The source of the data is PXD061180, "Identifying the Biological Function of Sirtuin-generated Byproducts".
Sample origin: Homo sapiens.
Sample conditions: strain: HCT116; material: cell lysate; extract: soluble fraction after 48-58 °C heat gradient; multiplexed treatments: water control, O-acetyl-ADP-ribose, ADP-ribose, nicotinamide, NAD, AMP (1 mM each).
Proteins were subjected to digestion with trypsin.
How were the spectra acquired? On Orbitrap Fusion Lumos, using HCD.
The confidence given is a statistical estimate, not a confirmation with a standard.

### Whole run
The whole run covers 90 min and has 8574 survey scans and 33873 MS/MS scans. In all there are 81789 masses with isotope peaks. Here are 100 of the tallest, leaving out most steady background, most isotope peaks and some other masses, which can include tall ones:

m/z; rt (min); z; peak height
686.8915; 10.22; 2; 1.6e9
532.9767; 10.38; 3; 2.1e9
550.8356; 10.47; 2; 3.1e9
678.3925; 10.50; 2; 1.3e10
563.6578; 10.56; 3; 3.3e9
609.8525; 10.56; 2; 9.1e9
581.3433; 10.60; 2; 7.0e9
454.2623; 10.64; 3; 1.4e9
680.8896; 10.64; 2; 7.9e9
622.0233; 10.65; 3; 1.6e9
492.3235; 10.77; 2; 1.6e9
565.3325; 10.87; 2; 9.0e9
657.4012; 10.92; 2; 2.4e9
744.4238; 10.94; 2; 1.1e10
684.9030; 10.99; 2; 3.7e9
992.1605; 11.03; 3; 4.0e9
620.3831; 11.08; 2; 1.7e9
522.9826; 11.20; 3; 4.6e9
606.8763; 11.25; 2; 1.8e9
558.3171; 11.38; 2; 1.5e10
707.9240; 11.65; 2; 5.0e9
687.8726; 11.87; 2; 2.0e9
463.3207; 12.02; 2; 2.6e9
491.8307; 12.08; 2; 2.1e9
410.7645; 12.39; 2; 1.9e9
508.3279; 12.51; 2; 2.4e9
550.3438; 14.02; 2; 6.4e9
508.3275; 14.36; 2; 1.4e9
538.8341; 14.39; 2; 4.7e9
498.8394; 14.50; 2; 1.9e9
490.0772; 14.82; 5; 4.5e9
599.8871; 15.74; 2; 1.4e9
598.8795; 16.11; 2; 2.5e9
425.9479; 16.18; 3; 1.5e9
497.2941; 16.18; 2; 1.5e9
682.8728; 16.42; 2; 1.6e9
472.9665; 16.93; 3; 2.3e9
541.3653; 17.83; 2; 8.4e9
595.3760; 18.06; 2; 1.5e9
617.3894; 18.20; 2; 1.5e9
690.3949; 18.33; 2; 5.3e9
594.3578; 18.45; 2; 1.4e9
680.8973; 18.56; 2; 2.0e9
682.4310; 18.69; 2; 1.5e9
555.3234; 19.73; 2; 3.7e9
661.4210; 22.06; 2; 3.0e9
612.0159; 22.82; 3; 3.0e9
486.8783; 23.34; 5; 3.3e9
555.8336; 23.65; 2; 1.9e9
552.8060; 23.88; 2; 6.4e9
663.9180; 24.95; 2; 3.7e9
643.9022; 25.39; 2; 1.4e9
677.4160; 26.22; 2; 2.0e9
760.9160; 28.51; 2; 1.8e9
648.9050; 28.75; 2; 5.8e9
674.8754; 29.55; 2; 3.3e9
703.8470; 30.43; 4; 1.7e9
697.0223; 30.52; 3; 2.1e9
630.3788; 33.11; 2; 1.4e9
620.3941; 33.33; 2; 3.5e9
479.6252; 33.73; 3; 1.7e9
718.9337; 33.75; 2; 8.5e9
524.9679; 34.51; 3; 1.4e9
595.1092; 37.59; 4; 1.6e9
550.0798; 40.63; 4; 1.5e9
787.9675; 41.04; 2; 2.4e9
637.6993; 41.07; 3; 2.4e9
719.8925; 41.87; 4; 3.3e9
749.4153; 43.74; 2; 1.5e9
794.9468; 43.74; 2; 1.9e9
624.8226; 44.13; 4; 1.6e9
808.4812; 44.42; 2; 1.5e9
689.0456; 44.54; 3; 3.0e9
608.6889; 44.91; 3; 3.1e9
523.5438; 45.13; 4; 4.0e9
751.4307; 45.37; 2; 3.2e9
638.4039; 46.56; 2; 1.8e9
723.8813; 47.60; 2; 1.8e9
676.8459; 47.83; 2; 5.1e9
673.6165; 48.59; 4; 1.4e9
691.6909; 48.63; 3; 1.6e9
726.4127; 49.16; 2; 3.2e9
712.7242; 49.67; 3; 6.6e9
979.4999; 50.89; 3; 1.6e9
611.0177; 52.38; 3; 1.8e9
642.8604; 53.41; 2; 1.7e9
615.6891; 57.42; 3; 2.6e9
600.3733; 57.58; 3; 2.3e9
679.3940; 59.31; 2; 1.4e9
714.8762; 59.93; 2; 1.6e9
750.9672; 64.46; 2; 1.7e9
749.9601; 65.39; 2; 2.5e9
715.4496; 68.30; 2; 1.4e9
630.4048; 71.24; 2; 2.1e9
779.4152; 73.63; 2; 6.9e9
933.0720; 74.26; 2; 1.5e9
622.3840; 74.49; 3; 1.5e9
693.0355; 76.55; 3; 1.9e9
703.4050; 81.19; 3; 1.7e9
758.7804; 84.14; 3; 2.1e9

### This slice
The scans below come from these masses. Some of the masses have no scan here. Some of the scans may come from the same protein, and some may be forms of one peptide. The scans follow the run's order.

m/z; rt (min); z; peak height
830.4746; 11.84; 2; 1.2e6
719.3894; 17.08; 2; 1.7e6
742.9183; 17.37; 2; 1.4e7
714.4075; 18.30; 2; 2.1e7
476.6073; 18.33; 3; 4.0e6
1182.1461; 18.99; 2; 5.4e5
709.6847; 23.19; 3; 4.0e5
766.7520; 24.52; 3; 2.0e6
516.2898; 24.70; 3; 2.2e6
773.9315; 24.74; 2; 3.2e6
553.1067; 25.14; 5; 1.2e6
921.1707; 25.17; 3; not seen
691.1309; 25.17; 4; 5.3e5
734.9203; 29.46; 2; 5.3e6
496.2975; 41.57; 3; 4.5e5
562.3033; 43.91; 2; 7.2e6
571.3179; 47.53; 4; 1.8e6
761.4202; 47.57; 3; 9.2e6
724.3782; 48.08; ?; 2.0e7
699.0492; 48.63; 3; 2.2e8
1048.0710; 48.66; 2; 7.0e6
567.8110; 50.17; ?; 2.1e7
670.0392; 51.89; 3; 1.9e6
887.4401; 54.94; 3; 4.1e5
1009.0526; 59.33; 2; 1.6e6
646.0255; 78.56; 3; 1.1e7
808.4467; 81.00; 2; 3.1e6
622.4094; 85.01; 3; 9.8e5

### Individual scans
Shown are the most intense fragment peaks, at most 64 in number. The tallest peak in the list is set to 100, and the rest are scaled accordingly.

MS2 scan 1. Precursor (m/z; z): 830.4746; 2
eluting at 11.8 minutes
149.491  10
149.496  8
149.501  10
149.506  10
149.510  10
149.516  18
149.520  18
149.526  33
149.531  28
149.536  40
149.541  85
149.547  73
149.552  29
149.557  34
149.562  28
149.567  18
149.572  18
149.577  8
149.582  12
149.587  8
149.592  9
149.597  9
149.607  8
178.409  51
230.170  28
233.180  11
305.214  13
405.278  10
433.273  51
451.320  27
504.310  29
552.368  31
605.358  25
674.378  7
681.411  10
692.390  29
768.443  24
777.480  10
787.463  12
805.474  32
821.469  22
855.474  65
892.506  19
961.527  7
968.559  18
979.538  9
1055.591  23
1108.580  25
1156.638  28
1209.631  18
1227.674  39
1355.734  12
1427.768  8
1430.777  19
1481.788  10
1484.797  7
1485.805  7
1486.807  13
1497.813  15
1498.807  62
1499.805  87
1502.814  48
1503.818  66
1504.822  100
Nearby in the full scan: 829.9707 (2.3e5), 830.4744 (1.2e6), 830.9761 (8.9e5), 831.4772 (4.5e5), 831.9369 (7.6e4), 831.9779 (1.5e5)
Putative peptide: (+304.21)-QATSISSETK(+304.21) (secure, 99%)
Matched peaks: 451.32 -> y1 +K(+304.21) | 552.37 -> y2 +T | 681.41 -> y3 +E | 768.44 -> y4 +S | 855.47 -> y5 +S | 968.56 -> y6 +I | 1055.59 -> y7 +S | 1156.64 -> y8 +T | 1227.67 -> y9 +A | 433.27 -> b1 +(+304.21)-Q | 504.31 -> b2 +A | 605.36 -> b3 +T | 692.39 -> b4 +S | 805.47 -> b5 +I | 892.51 -> b6 +S | 979.54 -> b7 +S | 1108.58 -> b8 +E | 1209.63 -> b9 +T | 674.38 -> b4-H2O | 787.46 -> b5-H2O | 961.53 -> b7-H2O | 405.28 -> a1 | 777.48 -> a5 | 821.47 -> precursor-H2O++ | 305.21 -> intact tag

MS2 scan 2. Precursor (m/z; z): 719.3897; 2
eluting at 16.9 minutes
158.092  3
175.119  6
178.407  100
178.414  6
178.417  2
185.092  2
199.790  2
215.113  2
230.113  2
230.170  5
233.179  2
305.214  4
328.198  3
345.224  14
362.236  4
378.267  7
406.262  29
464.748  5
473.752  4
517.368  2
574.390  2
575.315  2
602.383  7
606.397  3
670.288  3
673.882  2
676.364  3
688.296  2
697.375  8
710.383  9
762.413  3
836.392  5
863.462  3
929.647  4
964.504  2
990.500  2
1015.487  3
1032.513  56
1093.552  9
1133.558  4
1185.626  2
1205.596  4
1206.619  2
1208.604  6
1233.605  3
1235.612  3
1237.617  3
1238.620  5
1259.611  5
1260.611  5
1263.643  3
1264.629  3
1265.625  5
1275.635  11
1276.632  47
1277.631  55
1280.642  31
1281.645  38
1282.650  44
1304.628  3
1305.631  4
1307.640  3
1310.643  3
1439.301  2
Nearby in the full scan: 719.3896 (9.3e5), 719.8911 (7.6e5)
Putative peptide: (+304.21)-TPVC(+57.02)TTELGR (secure, 99%)
Matched peaks: 175.12 -> y1 +R | 345.22 -> y3 +LG | 575.32 -> y5 +TE | 676.36 -> y6 +T | 836.39 -> y7 +C(+57.02) | 1032.51 -> y9 +PV | 406.26 -> b1 +(+304.21)-T | 602.38 -> b3 +PV | 762.41 -> b4 +C(+57.02) | 863.46 -> b5 +T | 964.50 -> b6 +T | 1093.55 -> b7 +E | 158.09 -> y1-NH3 | 215.11 -> y2-NH3 | 328.20 -> y3-NH3 | 1015.49 -> y9-NH3 | 378.27 -> a1 | 574.39 -> a3 | 710.38 -> precursor-H2O++ | 688.30 -> internal PVC(+57.02)TTE | 305.21 -> intact tag

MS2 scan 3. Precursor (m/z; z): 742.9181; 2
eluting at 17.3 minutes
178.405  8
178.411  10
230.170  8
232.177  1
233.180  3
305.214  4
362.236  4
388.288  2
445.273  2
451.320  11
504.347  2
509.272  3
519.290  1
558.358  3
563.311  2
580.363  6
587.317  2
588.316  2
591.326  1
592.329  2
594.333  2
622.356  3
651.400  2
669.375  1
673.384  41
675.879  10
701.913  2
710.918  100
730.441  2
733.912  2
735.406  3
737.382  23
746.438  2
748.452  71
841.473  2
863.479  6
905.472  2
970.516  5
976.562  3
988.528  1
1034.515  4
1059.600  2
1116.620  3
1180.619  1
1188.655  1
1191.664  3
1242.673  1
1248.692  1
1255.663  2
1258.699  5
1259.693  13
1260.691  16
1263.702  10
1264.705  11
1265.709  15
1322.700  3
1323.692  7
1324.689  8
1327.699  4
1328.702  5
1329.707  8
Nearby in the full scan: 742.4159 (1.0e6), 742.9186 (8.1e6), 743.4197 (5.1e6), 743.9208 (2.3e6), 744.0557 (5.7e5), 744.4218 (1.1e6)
Putative peptide: (+304.21)-GM(+15.99)LDPAEK(+304.21) (secure, 99%)
Matched peaks: 451.32 -> y1 +K(+304.21) | 580.36 -> y2 +E | 651.40 -> y3 +A | 748.45 -> y4 +P | 863.48 -> y5 +D | 976.56 -> y6 +L | 362.24 -> b1 +(+304.21)-G | 509.27 -> b2 +M(+15.99) | 622.36 -> b3 +L | 737.38 -> b4 +D | 905.47 -> b6 +PA | 1034.52 -> b7 +E | 730.44 -> y4-H2O | 1059.60 -> y7-CH4SO | 445.27 -> b2-CH4SO | 558.36 -> b3-CH4SO | 673.38 -> b4-CH4SO | 841.47 -> b6-CH4SO | 970.52 -> b7-CH4SO | 710.92 -> precursor-CH4SO++ | 733.91 -> precursor-H2O++ | 305.21 -> intact tag

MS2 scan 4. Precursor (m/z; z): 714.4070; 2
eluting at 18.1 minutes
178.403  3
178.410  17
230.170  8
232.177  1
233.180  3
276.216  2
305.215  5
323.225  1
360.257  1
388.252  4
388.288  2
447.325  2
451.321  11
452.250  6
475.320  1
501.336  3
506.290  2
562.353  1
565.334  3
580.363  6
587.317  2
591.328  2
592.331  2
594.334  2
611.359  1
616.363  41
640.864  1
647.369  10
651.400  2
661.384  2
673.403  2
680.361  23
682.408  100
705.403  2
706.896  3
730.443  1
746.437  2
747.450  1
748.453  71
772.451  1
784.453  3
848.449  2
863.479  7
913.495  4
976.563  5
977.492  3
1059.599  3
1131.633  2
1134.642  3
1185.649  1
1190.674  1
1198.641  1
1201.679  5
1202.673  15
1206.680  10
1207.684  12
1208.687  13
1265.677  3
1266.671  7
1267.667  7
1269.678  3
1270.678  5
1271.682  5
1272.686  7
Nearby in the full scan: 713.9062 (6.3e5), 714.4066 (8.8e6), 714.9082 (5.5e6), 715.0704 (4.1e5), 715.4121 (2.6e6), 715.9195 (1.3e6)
Compared with scan 3, the neutral mass is about 57.02 Da lighter. Recurring here: that scan's y1, y2, y3, y4, y5 and y6. Moved by the same mass: scan 3's b2 to 452.25 (b1 here), b3 to 565.33 (b2 here), b4 to 680.36 (b3 here), b6 to 848.45 (b5 here), b7 to 977.49 (b6 here).
Putative peptide: (+304.21)-M(+15.99)LDPAEK(+304.21) (secure, 99%)
Matched peaks: 451.32 -> y1 +K(+304.21) | 580.36 -> y2 +E | 651.40 -> y3 +A | 748.45 -> y4 +P | 863.48 -> y5 +D | 976.56 -> y6 +L | 452.25 -> b1 +(+304.21)-M(+15.99) | 565.33 -> b2 +L | 680.36 -> b3 +D | 848.45 -> b5 +PA | 977.49 -> b6 +E | 562.35 -> y2-H2O | 730.44 -> y4-H2O | 501.34 -> b2-CH4SO | 616.36 -> b3-CH4SO | 784.45 -> b5-CH4SO | 913.50 -> b6-CH4SO | 682.41 -> precursor-CH4SO++ | 705.40 -> precursor-H2O++ | 305.22 -> intact tag

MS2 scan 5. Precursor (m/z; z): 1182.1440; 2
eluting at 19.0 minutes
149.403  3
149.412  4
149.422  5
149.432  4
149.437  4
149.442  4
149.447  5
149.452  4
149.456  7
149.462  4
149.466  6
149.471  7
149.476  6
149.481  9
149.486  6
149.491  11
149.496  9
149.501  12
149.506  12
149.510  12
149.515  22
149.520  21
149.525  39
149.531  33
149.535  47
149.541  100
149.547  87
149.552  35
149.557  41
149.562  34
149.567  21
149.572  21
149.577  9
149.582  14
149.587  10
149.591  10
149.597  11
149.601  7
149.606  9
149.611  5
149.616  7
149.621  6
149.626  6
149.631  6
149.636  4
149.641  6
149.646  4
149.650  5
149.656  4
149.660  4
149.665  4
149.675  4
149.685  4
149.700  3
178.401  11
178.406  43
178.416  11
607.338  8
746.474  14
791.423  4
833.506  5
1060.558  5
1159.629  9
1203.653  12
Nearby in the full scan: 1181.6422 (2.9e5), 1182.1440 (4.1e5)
Putative peptide: (+304.21)-SSQPSPTAVPASDSPPTK(+304.21) at M+1 (favoured, 65%)
Matched peaks: 746.47 -> y4 | 833.51 -> y5 +S | 1203.65 -> y9 | 607.34 -> b3 +(+304.21)-SSQ | 791.42 -> b5 +PS | 1060.56 -> b8 +PTA | 1159.63 -> b9 +V

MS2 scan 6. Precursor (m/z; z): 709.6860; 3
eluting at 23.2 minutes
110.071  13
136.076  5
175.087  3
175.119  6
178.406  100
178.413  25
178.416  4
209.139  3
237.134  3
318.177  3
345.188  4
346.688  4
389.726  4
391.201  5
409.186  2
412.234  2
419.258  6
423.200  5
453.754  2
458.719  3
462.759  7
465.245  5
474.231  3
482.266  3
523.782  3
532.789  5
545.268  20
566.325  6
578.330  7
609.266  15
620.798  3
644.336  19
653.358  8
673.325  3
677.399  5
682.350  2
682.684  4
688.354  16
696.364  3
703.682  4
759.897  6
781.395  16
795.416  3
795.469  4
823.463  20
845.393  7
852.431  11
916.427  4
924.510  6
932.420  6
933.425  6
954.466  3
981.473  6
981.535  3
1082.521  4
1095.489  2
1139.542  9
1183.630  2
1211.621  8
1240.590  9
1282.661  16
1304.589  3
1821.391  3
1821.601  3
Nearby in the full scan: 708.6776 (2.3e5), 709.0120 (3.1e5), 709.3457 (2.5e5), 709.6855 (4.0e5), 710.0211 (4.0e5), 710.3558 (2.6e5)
Putative peptide: (+304.21)-NFSGLTGTEAHVAESM(+15.99)R (secure, 99%)
Matched peaks: 175.12 -> y1 +R | 409.19 -> y3 +SM(+15.99) | 609.27 -> y5 +AE | 845.39 -> y7 +HV | 423.20 -> y7++ | 916.43 -> y8 +A | 458.72 -> y8++ | 1304.59 -> y12 | 419.26 -> b1 +(+304.21)-N | 566.33 -> b2 +F | 653.36 -> b3 +S | 823.46 -> b5 +GL | 924.51 -> b6 +T | 981.54 -> b7 +G | 1211.62 -> b9 +TE | 1282.66 -> b10 +A | 759.90 -> b12++ +HV | 795.42 -> b13++ +A | 345.19 -> y3-CH4SO | 474.23 -> y4-CH4SO | 545.27 -> y5-CH4SO | 644.34 -> y6-CH4SO | 781.40 -> y7-CH4SO | 391.20 -> y7-CH4SO++ | 852.43 -> y8-CH4SO | 981.47 -> y9-CH4SO | 1082.52 -> y10-CH4SO | 1139.54 -> y11-CH4SO | 1240.59 -> y12-CH4SO | 795.47 -> a5 | 1183.63 -> a9 | 688.35 -> precursor-CH4SO+++ | 703.68 -> precursor-H2O+++ | 110.07 -> imm. H

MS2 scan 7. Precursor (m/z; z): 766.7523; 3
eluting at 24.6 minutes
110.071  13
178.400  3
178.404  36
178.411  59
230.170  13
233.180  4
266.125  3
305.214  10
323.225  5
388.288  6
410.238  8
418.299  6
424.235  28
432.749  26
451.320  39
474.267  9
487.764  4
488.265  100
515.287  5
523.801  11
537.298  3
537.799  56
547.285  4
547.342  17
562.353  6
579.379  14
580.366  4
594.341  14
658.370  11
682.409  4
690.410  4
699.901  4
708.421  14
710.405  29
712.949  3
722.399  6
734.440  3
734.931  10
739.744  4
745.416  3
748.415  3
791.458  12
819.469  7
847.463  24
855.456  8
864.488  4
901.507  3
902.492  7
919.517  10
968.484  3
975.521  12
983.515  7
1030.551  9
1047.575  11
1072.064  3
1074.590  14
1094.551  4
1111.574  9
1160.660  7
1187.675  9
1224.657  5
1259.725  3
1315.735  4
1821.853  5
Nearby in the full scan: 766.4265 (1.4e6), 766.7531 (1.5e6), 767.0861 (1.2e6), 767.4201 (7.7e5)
Putative peptide: (+304.21)-LEYHQVIQQM(+15.99)EQK(+304.21) (secure, 99%)
Matched peaks: 451.32 -> y1 +K(+304.21) | 579.38 -> y2 +Q | 708.42 -> y3 +E | 855.46 -> y4 +M(+15.99) | 983.52 -> y5 +Q | 1111.57 -> y6 +Q | 1224.66 -> y7 +I | 418.30 -> b1 +(+304.21)-L | 547.34 -> b2 +E | 710.41 -> b3 +Y | 847.46 -> b4 +H | 424.24 -> b4++ | 975.52 -> b5 +Q | 488.27 -> b5++ | 1074.59 -> b6 +V | 537.80 -> b6++ | 1187.68 -> b7 +I | 594.34 -> b7++ | 1315.74 -> b8 +Q | 658.37 -> b8++ | 722.40 -> b9++ +Q | 562.35 -> y2-NH3 | 690.41 -> y3-H2O | 791.46 -> y4-CH4SO | 919.52 -> y5-CH4SO | 1047.58 -> y6-CH4SO | 1094.55 -> y6-NH3 | 547.29 -> y6-H2O++ | 1160.66 -> y7-CH4SO | 1259.73 -> y8-CH4SO | 682.41 -> a3 | 819.47 -> a4 | 745.42 -> precursor-CH4SO+++ | 266.13 -> internal HQ | 110.07 -> imm. H | 305.21 -> intact tag

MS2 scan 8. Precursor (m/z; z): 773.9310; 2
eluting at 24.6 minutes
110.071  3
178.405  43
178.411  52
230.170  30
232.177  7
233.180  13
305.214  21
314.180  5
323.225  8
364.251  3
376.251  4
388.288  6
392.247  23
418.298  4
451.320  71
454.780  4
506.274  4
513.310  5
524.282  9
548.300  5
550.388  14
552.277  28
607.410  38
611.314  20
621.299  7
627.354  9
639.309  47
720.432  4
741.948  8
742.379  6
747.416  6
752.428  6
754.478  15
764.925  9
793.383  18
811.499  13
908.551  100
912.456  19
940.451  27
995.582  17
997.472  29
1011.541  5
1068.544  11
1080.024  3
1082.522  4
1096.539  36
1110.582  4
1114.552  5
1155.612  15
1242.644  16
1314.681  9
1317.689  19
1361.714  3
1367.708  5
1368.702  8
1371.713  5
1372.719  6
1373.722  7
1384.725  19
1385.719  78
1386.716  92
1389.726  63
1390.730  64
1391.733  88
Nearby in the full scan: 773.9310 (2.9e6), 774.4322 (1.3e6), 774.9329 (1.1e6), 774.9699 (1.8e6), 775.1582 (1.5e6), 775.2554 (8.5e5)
Putative peptide: (+304.21)-SC(+57.02)SPGFGVK(+304.21) (secure, 99%)
Matched peaks: 451.32 -> y1 +K(+304.21) | 550.39 -> y2 +V | 607.41 -> y3 +G | 754.48 -> y4 +F | 811.50 -> y5 +G | 908.55 -> y6 +P | 454.78 -> y6++ | 995.58 -> y7 +S | 1155.61 -> y8 +C(+57.02) | 392.25 -> b1 +(+304.21)-S | 552.28 -> b2 +C(+57.02) | 639.31 -> b3 +S | 793.38 -> b5 +PG | 940.45 -> b6 +F | 997.47 -> b7 +G | 1096.54 -> b8 +V | 621.30 -> b3-H2O | 364.25 -> a1 | 524.28 -> a2 | 611.31 -> a3 | 912.46 -> a6 | 1068.54 -> a8 | 764.93 -> precursor-H2O++ | 305.21 -> intact tag

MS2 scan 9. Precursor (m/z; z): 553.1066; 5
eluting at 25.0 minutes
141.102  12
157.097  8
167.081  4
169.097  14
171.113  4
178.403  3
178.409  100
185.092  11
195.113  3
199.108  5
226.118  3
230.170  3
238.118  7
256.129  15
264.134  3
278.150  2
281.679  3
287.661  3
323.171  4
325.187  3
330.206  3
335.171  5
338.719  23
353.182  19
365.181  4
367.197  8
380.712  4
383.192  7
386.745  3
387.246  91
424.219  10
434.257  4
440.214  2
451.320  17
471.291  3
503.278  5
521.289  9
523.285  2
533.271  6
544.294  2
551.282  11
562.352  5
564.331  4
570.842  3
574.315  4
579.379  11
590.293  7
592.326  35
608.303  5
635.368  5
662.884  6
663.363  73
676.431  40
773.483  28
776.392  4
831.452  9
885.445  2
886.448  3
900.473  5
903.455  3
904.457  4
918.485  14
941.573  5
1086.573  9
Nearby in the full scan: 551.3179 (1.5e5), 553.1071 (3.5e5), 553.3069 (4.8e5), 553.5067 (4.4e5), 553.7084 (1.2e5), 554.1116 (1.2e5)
Putative peptide: (+304.21)-ESAAPASPAPSPAPSPTPAPPQK(+304.21) (secure, 99%)
Matched peaks: 451.32 -> y1 +K(+304.21) | 579.38 -> y2 +Q | 676.43 -> y3 +P | 338.72 -> y3++ | 773.48 -> y4 +P | 387.25 -> y4++ | 941.57 -> y6 +PA | 471.29 -> y6++ | 434.26 -> b1 +(+304.21)-E | 521.29 -> b2 +S | 592.33 -> b3 +A | 663.36 -> b4 +A | 831.45 -> b6 +PA | 918.49 -> b7 +S | 1086.57 -> b9 +PA | 562.35 -> y2-NH3 | 281.68 -> y2-NH3++ | 330.21 -> y3-NH3++ | 503.28 -> b2-H2O | 574.32 -> b3-H2O | 900.47 -> b7-H2O | 564.33 -> a3 | 635.37 -> a4 | 141.10 -> internal AP-CO | 157.10 -> internal SP-CO | 167.08 -> internal SP-H2O | 169.10 -> internal AP | 171.11 -> internal PT-CO | 185.09 -> internal SP | 195.11 -> internal PP | 199.11 -> internal PT | 226.12 -> internal PQ | 238.12 -> internal PAS-H2O | 256.13 -> internal PAS | 323.17 -> internal PPQ | 353.18 -> internal PASP | 367.20 -> internal PTPA | 383.19 -> internal PSPT | 424.22 -> internal PASPA | 551.28 -> internal PAPSPT

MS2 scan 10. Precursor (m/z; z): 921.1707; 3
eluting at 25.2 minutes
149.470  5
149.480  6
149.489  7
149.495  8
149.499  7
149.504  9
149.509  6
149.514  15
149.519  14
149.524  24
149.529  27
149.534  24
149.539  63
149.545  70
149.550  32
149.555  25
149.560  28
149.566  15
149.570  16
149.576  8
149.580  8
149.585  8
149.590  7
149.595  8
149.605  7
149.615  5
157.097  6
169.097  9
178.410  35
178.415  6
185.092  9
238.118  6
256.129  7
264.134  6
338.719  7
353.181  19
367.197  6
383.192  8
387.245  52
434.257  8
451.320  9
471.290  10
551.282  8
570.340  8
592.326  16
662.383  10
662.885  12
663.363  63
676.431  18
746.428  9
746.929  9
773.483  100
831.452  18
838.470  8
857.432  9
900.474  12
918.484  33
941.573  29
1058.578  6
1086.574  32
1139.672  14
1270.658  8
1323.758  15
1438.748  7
Same neutral mass as scan 9, in a different charge state and at about the same time. Shared peaks include that scan's b9, y1, y3, y3++, y4, y4++, y6 and y6++.
Putative peptide: (+304.21)-ESAAPASPAPSPAPSPTPAPPQK(+304.21) (secure, 99%)
Matched peaks: 451.32 -> y1 +K(+304.21) | 676.43 -> y3 +PQ | 338.72 -> y3++ | 773.48 -> y4 +P | 387.25 -> y4++ | 941.57 -> y6 +PA | 471.29 -> y6++ | 1139.67 -> y8 +PT | 570.34 -> y8++ | 1323.76 -> y10 +PS | 662.38 -> y10++ | 746.43 -> y12++ +PA | 838.47 -> y14++ +PS | 434.26 -> b1 +(+304.21)-E | 592.33 -> b3 +SA | 663.36 -> b4 +A | 831.45 -> b6 +PA | 918.48 -> b7 +S | 1086.57 -> b9 +PA | 1270.66 -> b11 +PS | 1438.75 -> b13 +PA | 900.47 -> b7-H2O | 1058.58 -> a9 | 157.10 -> internal SP-CO | 169.10 -> internal AP | 185.09 -> internal SP | 238.12 -> internal PAS-H2O | 256.13 -> internal PAS | 353.18 -> internal PASP | 367.20 -> internal PTPA | 383.19 -> internal PSPT | 551.28 -> internal PAPSPT | 662.89 -> y10++ M+1 | 746.93 -> y12++ M+1

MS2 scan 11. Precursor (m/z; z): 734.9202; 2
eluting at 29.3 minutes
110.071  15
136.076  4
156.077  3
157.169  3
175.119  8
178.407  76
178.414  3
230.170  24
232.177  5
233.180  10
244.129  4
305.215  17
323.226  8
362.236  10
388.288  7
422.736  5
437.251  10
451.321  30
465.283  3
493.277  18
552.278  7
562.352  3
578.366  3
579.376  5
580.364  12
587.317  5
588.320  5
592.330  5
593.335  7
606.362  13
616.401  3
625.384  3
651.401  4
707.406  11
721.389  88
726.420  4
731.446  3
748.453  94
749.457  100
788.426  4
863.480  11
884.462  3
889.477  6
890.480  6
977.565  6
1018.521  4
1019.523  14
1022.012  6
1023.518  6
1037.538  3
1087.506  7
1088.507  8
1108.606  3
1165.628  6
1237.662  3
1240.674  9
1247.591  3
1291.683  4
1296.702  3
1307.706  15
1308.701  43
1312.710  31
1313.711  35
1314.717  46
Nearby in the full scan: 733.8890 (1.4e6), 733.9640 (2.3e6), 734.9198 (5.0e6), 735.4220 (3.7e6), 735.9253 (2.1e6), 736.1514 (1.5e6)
Relative to scan 3, this peptide measures about 16.00 Da lighter. The peaks in common include that scan's b1, y1, y2, y3, y4 and y5. Shifted by that mass: that scan's b2 to 493.28, b3 to 606.36, b4 to 721.39, b6 to 889.48, b7 to 1018.52.
Putative peptide: (+304.21)-GMLDPAEK(+304.21) (secure, 99%)
Matched peaks: 451.32 -> y1 +K(+304.21) | 580.36 -> y2 +E | 651.40 -> y3 +A | 748.45 -> y4 +P | 863.48 -> y5 +D | 362.24 -> b1 +(+304.21)-G | 493.28 -> b2 +M | 606.36 -> b3 +L | 721.39 -> b4 +D | 889.48 -> b6 +PA | 1018.52 -> b7 +E | 562.35 -> y2-H2O | 465.28 -> a2 | 578.37 -> a3 | 305.22 -> intact tag | 890.48 -> b6 M+1

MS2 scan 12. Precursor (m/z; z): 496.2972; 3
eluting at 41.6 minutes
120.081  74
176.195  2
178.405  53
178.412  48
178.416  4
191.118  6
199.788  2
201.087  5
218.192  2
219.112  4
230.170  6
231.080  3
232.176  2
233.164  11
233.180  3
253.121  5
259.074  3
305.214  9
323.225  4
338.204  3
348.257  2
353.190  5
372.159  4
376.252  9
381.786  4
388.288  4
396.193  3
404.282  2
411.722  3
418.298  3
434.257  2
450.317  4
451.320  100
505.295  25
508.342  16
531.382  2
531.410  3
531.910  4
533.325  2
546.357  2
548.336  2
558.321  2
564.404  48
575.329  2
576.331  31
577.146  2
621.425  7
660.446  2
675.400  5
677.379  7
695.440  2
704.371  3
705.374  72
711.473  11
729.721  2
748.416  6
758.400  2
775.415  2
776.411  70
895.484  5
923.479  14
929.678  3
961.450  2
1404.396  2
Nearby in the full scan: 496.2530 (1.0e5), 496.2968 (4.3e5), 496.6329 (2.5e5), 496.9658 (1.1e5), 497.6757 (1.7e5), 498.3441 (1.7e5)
Putative peptide: (+304.21)-AEAEAFLK(+304.21) (secure, 99%)
Matched peaks: 451.32 -> y1 +K(+304.21) | 564.40 -> y2 +L | 711.47 -> y3 +F | 376.25 -> b1 +(+304.21)-A | 505.30 -> b2 +E | 576.33 -> b3 +A | 705.37 -> b4 +E | 776.41 -> b5 +A | 923.48 -> b6 +F | 558.32 -> b3-H2O | 758.40 -> b5-H2O | 348.26 -> a1 | 548.34 -> a3 | 677.38 -> a4 | 748.42 -> a5 | 895.48 -> a6 | 191.12 -> internal AF-CO | 201.09 -> internal EA | 219.11 -> internal AF | 120.08 -> imm. F | 305.21 -> intact tag

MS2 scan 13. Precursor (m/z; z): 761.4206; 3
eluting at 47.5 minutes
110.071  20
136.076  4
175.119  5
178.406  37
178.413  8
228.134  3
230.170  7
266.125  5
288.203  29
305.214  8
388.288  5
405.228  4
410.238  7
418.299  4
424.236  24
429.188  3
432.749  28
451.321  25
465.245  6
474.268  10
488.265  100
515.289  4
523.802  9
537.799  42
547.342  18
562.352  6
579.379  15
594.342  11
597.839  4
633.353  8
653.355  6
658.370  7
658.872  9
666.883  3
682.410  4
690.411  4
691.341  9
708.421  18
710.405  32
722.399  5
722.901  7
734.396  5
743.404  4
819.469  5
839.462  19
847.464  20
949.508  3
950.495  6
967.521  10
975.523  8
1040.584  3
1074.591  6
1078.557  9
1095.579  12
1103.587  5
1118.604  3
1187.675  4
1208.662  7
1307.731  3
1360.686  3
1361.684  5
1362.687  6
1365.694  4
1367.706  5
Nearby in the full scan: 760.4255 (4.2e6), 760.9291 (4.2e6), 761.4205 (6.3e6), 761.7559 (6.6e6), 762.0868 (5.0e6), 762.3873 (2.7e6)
Against scan 7, this peptide measures about 16.00 Da lighter. The peaks in common include that scan's b6++, b7, b7++, b8++, b9++, y1, y2 and y3. Shifted by that mass: scan 7's y4 to 839.46, y5 to 967.52, y6 to 1095.58, y7 to 1208.66.
Putative peptide: (+304.21)-LEYHQVIQQMEQK(+304.21) (secure, 99%)
Matched peaks: 451.32 -> y1 +K(+304.21) | 579.38 -> y2 +Q | 708.42 -> y3 +E | 839.46 -> y4 +M | 967.52 -> y5 +Q | 1095.58 -> y6 +Q | 1208.66 -> y7 +I | 1307.73 -> y8 +V | 418.30 -> b1 +(+304.21)-L | 547.34 -> b2 +E | 710.41 -> b3 +Y | 847.46 -> b4 +H | 424.24 -> b4++ | 975.52 -> b5 +Q | 488.27 -> b5++ | 1074.59 -> b6 +V | 537.80 -> b6++ | 1187.68 -> b7 +I | 594.34 -> b7++ | 658.37 -> b8++ +Q | 722.40 -> b9++ +Q | 562.35 -> y2-NH3 | 690.41 -> y3-H2O | 949.51 -> y5-H2O | 950.50 -> y5-NH3 | 1078.56 -> y6-NH3 | 682.41 -> a3 | 819.47 -> a4 | 228.13 -> internal QV | 266.13 -> internal HQ | 429.19 -> internal YHQ | 110.07 -> imm. H | 136.08 -> imm. Y | 305.21 -> intact tag | 658.87 -> b8++ M+1 | 722.90 -> b9++ M+1

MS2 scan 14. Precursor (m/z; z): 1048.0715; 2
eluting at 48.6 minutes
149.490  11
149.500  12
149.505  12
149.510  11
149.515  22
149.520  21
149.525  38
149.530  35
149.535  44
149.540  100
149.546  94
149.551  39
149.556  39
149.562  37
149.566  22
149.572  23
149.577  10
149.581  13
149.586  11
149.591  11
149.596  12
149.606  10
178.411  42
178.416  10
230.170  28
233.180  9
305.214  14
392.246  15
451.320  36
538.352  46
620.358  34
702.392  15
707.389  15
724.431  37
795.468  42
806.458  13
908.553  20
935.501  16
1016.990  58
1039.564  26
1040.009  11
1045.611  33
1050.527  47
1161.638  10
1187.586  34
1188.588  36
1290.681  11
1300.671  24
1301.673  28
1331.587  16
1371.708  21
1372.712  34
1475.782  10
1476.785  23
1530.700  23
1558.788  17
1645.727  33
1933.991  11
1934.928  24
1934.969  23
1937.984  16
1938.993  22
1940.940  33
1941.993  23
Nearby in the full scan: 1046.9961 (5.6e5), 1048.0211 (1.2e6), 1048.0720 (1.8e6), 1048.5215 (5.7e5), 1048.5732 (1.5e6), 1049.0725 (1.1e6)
Putative peptide: (+304.21)-SIDSVEDHLAWSK(+304.21) (secure, 99%)
Matched peaks: 451.32 -> y1 +K(+304.21) | 538.35 -> y2 +S | 724.43 -> y3 +W | 795.47 -> y4 +A | 908.55 -> y5 +L | 1045.61 -> y6 +H | 1475.78 -> y10 | 392.25 -> b1 +(+304.21)-S | 620.36 -> b3 +ID | 707.39 -> b4 +S | 806.46 -> b5 +V | 935.50 -> b6 +E | 1050.53 -> b7 +D | 1187.59 -> b8 +H | 1300.67 -> b9 +L | 1371.71 -> b10 +A | 1039.56 -> precursor-NH3++ | 305.21 -> intact tag | 1188.59 -> b8 M+1 | 1301.67 -> b9 M+1 | 1372.71 -> b10 M+1

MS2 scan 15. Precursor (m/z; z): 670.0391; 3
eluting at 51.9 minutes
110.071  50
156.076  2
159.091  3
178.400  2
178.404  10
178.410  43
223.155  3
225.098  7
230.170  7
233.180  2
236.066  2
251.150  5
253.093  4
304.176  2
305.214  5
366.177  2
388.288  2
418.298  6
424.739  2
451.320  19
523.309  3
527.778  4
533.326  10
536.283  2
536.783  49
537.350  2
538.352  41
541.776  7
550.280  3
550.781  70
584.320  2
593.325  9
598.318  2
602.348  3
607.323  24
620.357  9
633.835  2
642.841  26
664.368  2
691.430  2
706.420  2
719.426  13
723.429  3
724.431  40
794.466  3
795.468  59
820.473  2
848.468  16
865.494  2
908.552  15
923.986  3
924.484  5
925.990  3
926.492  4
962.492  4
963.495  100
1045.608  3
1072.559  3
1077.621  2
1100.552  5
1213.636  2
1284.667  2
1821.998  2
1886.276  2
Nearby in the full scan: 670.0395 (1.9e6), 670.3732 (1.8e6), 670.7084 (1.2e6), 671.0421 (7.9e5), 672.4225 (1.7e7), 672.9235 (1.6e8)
Against scan 14, the neutral mass is about 87.03 Da lighter. Recurring here: scan 14's y1, y2, y3, y4, y5 and y6. Shifted by that mass: scan 14's b3 to 533.33 (b2 here), b4 to 620.36 (b3 here), b5 to 719.43 (b4 here), b6 to 848.47 (b5 here), b7 to 963.50 (b6 here).
Putative peptide: (+304.21)-IDSVEDHLAWSK(+304.21) (secure, 99%)
Matched peaks: 451.32 -> y1 +K(+304.21) | 538.35 -> y2 +S | 724.43 -> y3 +W | 795.47 -> y4 +A | 908.55 -> y5 +L | 1045.61 -> y6 +H | 523.31 -> y6++ | 418.30 -> b1 +(+304.21)-I | 533.33 -> b2 +D | 620.36 -> b3 +S | 719.43 -> b4 +V | 848.47 -> b5 +E | 963.50 -> b6 +D | 1100.55 -> b7 +H | 550.78 -> b7++ | 1213.64 -> b8 +L | 607.32 -> b8++ | 1284.67 -> b9 +A | 642.84 -> b9++ | 706.42 -> y3-H2O | 602.35 -> b3-H2O | 541.78 -> b7-H2O++ | 598.32 -> b8-H2O++ | 633.84 -> b9-H2O++ | 691.43 -> a4 | 820.47 -> a5 | 1072.56 -> a7 | 664.37 -> precursor-NH3+++ | 223.16 -> internal HL-CO | 225.10 -> internal DH-CO | 251.15 -> internal HL | 253.09 -> internal DH | 366.18 -> internal DHL | 110.07 -> imm. H | 159.09 -> imm. W | 305.21 -> intact tag

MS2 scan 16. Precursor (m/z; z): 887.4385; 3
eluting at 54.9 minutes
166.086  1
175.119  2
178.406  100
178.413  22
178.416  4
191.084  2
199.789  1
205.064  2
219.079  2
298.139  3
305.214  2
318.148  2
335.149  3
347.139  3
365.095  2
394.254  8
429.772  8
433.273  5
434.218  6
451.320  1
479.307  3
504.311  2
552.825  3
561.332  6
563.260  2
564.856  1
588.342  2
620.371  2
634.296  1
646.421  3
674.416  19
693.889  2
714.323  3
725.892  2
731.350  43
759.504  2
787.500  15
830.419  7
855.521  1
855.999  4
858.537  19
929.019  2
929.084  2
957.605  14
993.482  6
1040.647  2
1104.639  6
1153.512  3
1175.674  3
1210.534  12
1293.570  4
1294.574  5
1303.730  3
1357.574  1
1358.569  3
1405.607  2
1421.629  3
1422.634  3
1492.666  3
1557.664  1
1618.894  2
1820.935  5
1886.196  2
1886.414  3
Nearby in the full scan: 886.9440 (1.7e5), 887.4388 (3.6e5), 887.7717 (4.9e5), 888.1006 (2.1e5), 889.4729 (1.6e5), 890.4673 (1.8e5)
Putative peptide: (+304.21)-QAGLLAVM(+15.99)AQM(+15.99)GC(+57.02)YVPAEVC(+57.02)R (secure, 99%)
Matched peaks: 175.12 -> y1 +R | 335.15 -> y2 +C(+57.02) | 434.22 -> y3 +V | 563.26 -> y4 +E | 634.30 -> y5 +A | 731.35 -> y6 +P | 830.42 -> y7 +V | 993.48 -> y8 +Y | 1153.51 -> y9 +C(+57.02) | 1210.53 -> y10 +G | 1357.57 -> y11 +M(+15.99) | 433.27 -> b1 +(+304.21)-Q | 504.31 -> b2 +A | 561.33 -> b3 +G | 674.42 -> b4 +L | 787.50 -> b5 +L | 858.54 -> b6 +A | 957.61 -> b7 +V | 1104.64 -> b8 +M(+15.99) | 1175.67 -> b9 +A | 1303.73 -> b10 +Q | 714.32 -> y6-NH3 | 1293.57 -> y11-CH4SO | 1421.63 -> y12-CH4SO | 1492.67 -> y13-CH4SO | 1040.65 -> b8-CH4SO | 646.42 -> a4 | 759.50 -> a5 | 191.08 -> internal M(+15.99)A-CO | 205.06 -> internal M(+15.99)G | 219.08 -> internal M(+15.99)A | 298.14 -> internal PAE | 318.15 -> internal AVM(+15.99) | 347.14 -> internal M(+15.99)AQ | 365.10 -> internal M(+15.99)GC(+57.02) | 305.21 -> intact tag | 1294.57 -> y11-CH4SO M+1 | 1422.63 -> y12-CH4SO M+1

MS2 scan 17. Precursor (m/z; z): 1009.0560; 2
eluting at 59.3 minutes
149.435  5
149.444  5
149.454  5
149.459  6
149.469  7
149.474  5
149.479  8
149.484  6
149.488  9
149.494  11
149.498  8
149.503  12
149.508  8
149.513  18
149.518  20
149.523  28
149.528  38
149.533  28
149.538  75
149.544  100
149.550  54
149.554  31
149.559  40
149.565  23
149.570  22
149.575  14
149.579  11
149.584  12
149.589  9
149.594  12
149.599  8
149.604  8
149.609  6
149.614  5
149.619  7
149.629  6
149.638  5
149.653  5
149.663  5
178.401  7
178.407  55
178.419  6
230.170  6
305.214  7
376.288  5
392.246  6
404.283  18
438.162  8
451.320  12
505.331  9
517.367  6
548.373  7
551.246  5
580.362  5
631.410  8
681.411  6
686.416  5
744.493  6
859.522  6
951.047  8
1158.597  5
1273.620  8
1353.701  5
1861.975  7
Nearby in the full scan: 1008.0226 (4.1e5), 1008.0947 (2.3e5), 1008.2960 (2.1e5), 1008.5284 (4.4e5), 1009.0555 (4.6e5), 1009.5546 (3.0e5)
Putative peptide: (+304.21)-VINLN(+0.98)DNTFTEK(+304.21) (probable, 85%)
Matched peaks: 451.32 -> y1 +K(+304.21) | 580.36 -> y2 +E | 681.41 -> y3 +T | 1158.60 -> y7 | 1273.62 -> y8 +N(+0.98) | 404.28 -> b1 +(+304.21)-V | 517.37 -> b2 +I | 631.41 -> b3 +N | 744.49 -> b4 +L | 859.52 -> b5 +N(+0.98) | 376.29 -> a1 | 305.21 -> intact tag

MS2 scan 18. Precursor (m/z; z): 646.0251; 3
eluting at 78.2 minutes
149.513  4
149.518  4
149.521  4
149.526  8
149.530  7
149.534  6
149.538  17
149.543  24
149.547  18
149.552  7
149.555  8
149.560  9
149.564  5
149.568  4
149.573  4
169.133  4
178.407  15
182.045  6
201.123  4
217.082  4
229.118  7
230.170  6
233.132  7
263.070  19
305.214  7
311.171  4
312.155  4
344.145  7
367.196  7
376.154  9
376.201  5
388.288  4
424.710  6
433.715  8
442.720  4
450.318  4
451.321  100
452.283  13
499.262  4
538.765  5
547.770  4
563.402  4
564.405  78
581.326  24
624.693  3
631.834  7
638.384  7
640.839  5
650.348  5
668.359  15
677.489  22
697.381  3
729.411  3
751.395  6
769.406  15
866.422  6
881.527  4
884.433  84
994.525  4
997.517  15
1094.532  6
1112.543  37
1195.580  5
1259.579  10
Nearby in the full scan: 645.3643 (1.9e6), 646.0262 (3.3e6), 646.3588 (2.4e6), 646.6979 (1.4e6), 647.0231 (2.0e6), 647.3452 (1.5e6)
Putative peptide: (+304.21)-FESTDLDM(+15.99)LIK(+304.21) (secure, 99%)
Matched peaks: 451.32 -> y1 +K(+304.21) | 564.41 -> y2 +I | 677.49 -> y3 +L | 452.28 -> b1 +(+304.21)-F | 581.33 -> b2 +E | 668.36 -> b3 +S | 769.41 -> b4 +T | 884.43 -> b5 +D | 997.52 -> b6 +L | 1112.54 -> b7 +D | 1259.58 -> b8 +M(+15.99) | 650.35 -> b3-H2O | 751.40 -> b4-H2O | 866.42 -> b5-H2O | 1094.53 -> b7-H2O | 1195.58 -> b8-CH4SO | 624.69 -> precursor-CH4SO+++ | 201.12 -> internal DL-CO | 217.08 -> internal ES | 229.12 -> internal DL | 263.07 -> internal DM(+15.99) | 344.15 -> internal DLD | 376.15 -> internal LDM(+15.99) | 305.21 -> intact tag

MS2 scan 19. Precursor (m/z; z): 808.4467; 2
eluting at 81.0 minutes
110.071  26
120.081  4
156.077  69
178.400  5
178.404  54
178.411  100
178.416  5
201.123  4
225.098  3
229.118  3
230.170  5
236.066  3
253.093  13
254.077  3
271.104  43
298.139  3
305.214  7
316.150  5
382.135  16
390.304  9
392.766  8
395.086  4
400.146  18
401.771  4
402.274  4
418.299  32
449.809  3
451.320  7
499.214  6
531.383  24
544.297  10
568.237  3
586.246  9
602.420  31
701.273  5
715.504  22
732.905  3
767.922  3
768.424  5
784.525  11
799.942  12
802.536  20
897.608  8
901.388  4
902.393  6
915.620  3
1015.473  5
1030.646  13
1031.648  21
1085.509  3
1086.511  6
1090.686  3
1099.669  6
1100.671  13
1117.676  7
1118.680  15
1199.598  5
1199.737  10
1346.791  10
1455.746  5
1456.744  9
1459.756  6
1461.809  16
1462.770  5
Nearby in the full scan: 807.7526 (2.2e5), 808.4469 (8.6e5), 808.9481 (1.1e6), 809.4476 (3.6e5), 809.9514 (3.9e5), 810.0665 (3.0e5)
Putative peptide: (+304.21)-LIALSIDSVEDH (secure, 99%)
Matched peaks: 156.08 -> y1 +H | 271.10 -> y2 +D | 400.15 -> y3 +E | 499.21 -> y4 +V | 586.25 -> y5 +S | 701.27 -> y6 +D | 901.39 -> y8 +SI | 1085.51 -> y10 +AL | 418.30 -> b1 +(+304.21)-L | 531.38 -> b2 +I | 602.42 -> b3 +A | 715.50 -> b4 +L | 802.54 -> b5 +S | 915.62 -> b6 +I | 1030.65 -> b7 +D | 1117.68 -> b8 +S | 253.09 -> y2-H2O | 382.14 -> y3-H2O | 568.24 -> y5-H2O | 784.53 -> b5-H2O | 897.61 -> b6-H2O | 1099.67 -> b8-H2O | 390.30 -> a1 | 201.12 -> internal LS | 229.12 -> internal ID | 298.14 -> internal SID-H2O | 316.15 -> internal SID | 110.07 -> imm. H | 305.21 -> intact tag

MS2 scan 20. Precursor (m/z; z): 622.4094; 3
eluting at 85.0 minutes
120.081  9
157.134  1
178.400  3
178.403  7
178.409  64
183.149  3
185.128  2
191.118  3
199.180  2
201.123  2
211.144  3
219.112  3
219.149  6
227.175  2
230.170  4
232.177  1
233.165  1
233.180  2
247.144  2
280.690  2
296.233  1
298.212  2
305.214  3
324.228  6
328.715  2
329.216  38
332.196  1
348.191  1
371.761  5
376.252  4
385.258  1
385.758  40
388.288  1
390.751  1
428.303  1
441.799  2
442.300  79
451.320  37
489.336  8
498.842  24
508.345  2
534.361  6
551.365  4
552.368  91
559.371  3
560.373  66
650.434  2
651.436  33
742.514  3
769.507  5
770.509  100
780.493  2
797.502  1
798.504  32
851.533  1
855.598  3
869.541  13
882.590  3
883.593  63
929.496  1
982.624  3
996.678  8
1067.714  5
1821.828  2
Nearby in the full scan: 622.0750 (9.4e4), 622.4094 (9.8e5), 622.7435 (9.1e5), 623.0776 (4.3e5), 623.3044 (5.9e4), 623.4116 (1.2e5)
Putative peptide: (+304.21)-ALAPLLLAFVTK(+304.21) (secure, 99%)
Matched peaks: 451.32 -> y1 +K(+304.21) | 552.37 -> y2 +T | 651.44 -> y3 +V | 798.50 -> y4 +F | 869.54 -> y5 +A | 982.62 -> y6 +L | 376.25 -> b1 +(+304.21)-A | 489.34 -> b2 +L | 560.37 -> b3 +A | 770.51 -> b5 +PL | 883.59 -> b6 +L | 996.68 -> b7 +L | 1067.71 -> b8 +A | 534.36 -> y2-H2O | 780.49 -> y4-H2O | 390.75 -> y4-H2O++ | 851.53 -> y5-H2O | 742.51 -> a5 | 855.60 -> a6 | 157.13 -> internal LA-CO | 183.15 -> internal PL-CO | 185.13 -> internal LA | 191.12 -> internal AF-CO | 199.18 -> internal LL-CO | 201.12 -> internal VT | 211.14 -> internal PL | 219.11 -> internal AF | 219.15 -> internal FV-CO | 227.18 -> internal LL | 247.14 -> internal FV | 298.21 -> internal LLA | 324.23 -> internal PLL | 332.20 -> internal LAF | 348.19 -> internal FVT | 508.35 -> internal PLLLA | 120.08 -> imm. F | 305.21 -> intact tag

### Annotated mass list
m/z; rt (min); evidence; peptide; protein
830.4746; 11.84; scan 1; (+304.21)-QATSISSETK(+304.21); MSH6
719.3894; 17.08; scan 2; (+304.21)-TPVC(+57.02)TTELGR; PRDX6
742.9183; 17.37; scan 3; (+304.21)-GM(+15.99)LDPAEK(+304.21); PRDX6
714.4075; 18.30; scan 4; (+304.21)-M(+15.99)LDPAEK(+304.21); PRDX6
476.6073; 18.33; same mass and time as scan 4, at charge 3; (+304.21)-M(+15.99)LDPAEK(+304.21); PRDX6
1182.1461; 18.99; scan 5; (+304.21)-SSQPSPTAVPASDSPPTK(+304.21) at M+1 (uncertain); MAP7D1, if the peptide is right
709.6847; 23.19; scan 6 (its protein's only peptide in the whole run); (+304.21)-NFSGLTGTEAHVAESM(+15.99)R; SOCS6 (rests on one peptide)
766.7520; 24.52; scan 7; (+304.21)-LEYHQVIQQM(+15.99)EQK(+304.21); NUCB2
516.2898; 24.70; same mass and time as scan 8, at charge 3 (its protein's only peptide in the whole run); (+304.21)-SC(+57.02)SPGFGVK(+304.21); CD40 (rests on one peptide)
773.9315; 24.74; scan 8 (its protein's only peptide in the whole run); (+304.21)-SC(+57.02)SPGFGVK(+304.21); CD40 (rests on one peptide)
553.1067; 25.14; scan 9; (+304.21)-ESAAPASPAPSPAPSPTPAPPQK(+304.21); MAP7D1
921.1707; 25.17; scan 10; (+304.21)-ESAAPASPAPSPAPSPTPAPPQK(+304.21); MAP7D1
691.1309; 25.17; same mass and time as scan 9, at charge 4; (+304.21)-ESAAPASPAPSPAPSPTPAPPQK(+304.21); MAP7D1
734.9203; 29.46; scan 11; (+304.21)-GMLDPAEK(+304.21); PRDX6
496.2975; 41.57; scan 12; (+304.21)-AEAEAFLK(+304.21); MAP7D1
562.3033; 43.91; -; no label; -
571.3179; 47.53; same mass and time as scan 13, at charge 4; (+304.21)-LEYHQVIQQMEQK(+304.21); NUCB2
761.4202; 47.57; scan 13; (+304.21)-LEYHQVIQQMEQK(+304.21); NUCB2
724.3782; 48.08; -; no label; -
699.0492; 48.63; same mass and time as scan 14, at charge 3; (+304.21)-SIDSVEDHLAWSK(+304.21); PRDX6
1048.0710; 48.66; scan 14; (+304.21)-SIDSVEDHLAWSK(+304.21); PRDX6
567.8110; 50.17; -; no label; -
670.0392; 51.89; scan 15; (+304.21)-IDSVEDHLAWSK(+304.21); PRDX6
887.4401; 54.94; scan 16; (+304.21)-QAGLLAVM(+15.99)AQM(+15.99)GC(+57.02)YVPAEVC(+57.02)R; MSH6
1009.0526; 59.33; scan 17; (+304.21)-VINLN(+0.98)DNTFTEK(+304.21); RANGAP1
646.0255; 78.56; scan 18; (+304.21)-FESTDLDM(+15.99)LIK(+304.21); NUCB2
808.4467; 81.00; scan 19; (+304.21)-LIALSIDSVEDH; PRDX6
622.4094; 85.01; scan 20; (+304.21)-ALAPLLLAFVTK(+304.21); RANGAP1

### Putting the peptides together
- Scans 1 and 16: 2 peptides of DNA mismatch repair protein Msh6 (MSH6, P52701). These scans cover residues 325-334 and 1146-1166 of its 1360 residues.
- Scans 2, 3, 4, 11, 14, 15 and 19: 6 peptides of Peroxiredoxin-6 (PRDX6, P30041). These scans cover residues 44-53, 68-84 and 115-122 of its 224 residues.
- Scans 7, 13 and 18: 2 peptides of Nucleobindin-2 (NUCB2, P80303). These scans cover residues 150-160 and 387-399 of its 420 residues.
- Scans 9, 10 and 12: 2 peptides of MAP7 domain-containing protein 1 (MAP7D1, Q3KQU3). These scans cover residues 538-560 and 821-828 of its 841 residues. Scan 5 may belong here too.
- Scans 17 and 20: 2 peptides of Ran GTPase-activating protein 1 (RANGAP1, P46060). These scans cover residues 240-251 and 554-565 of its 587 residues.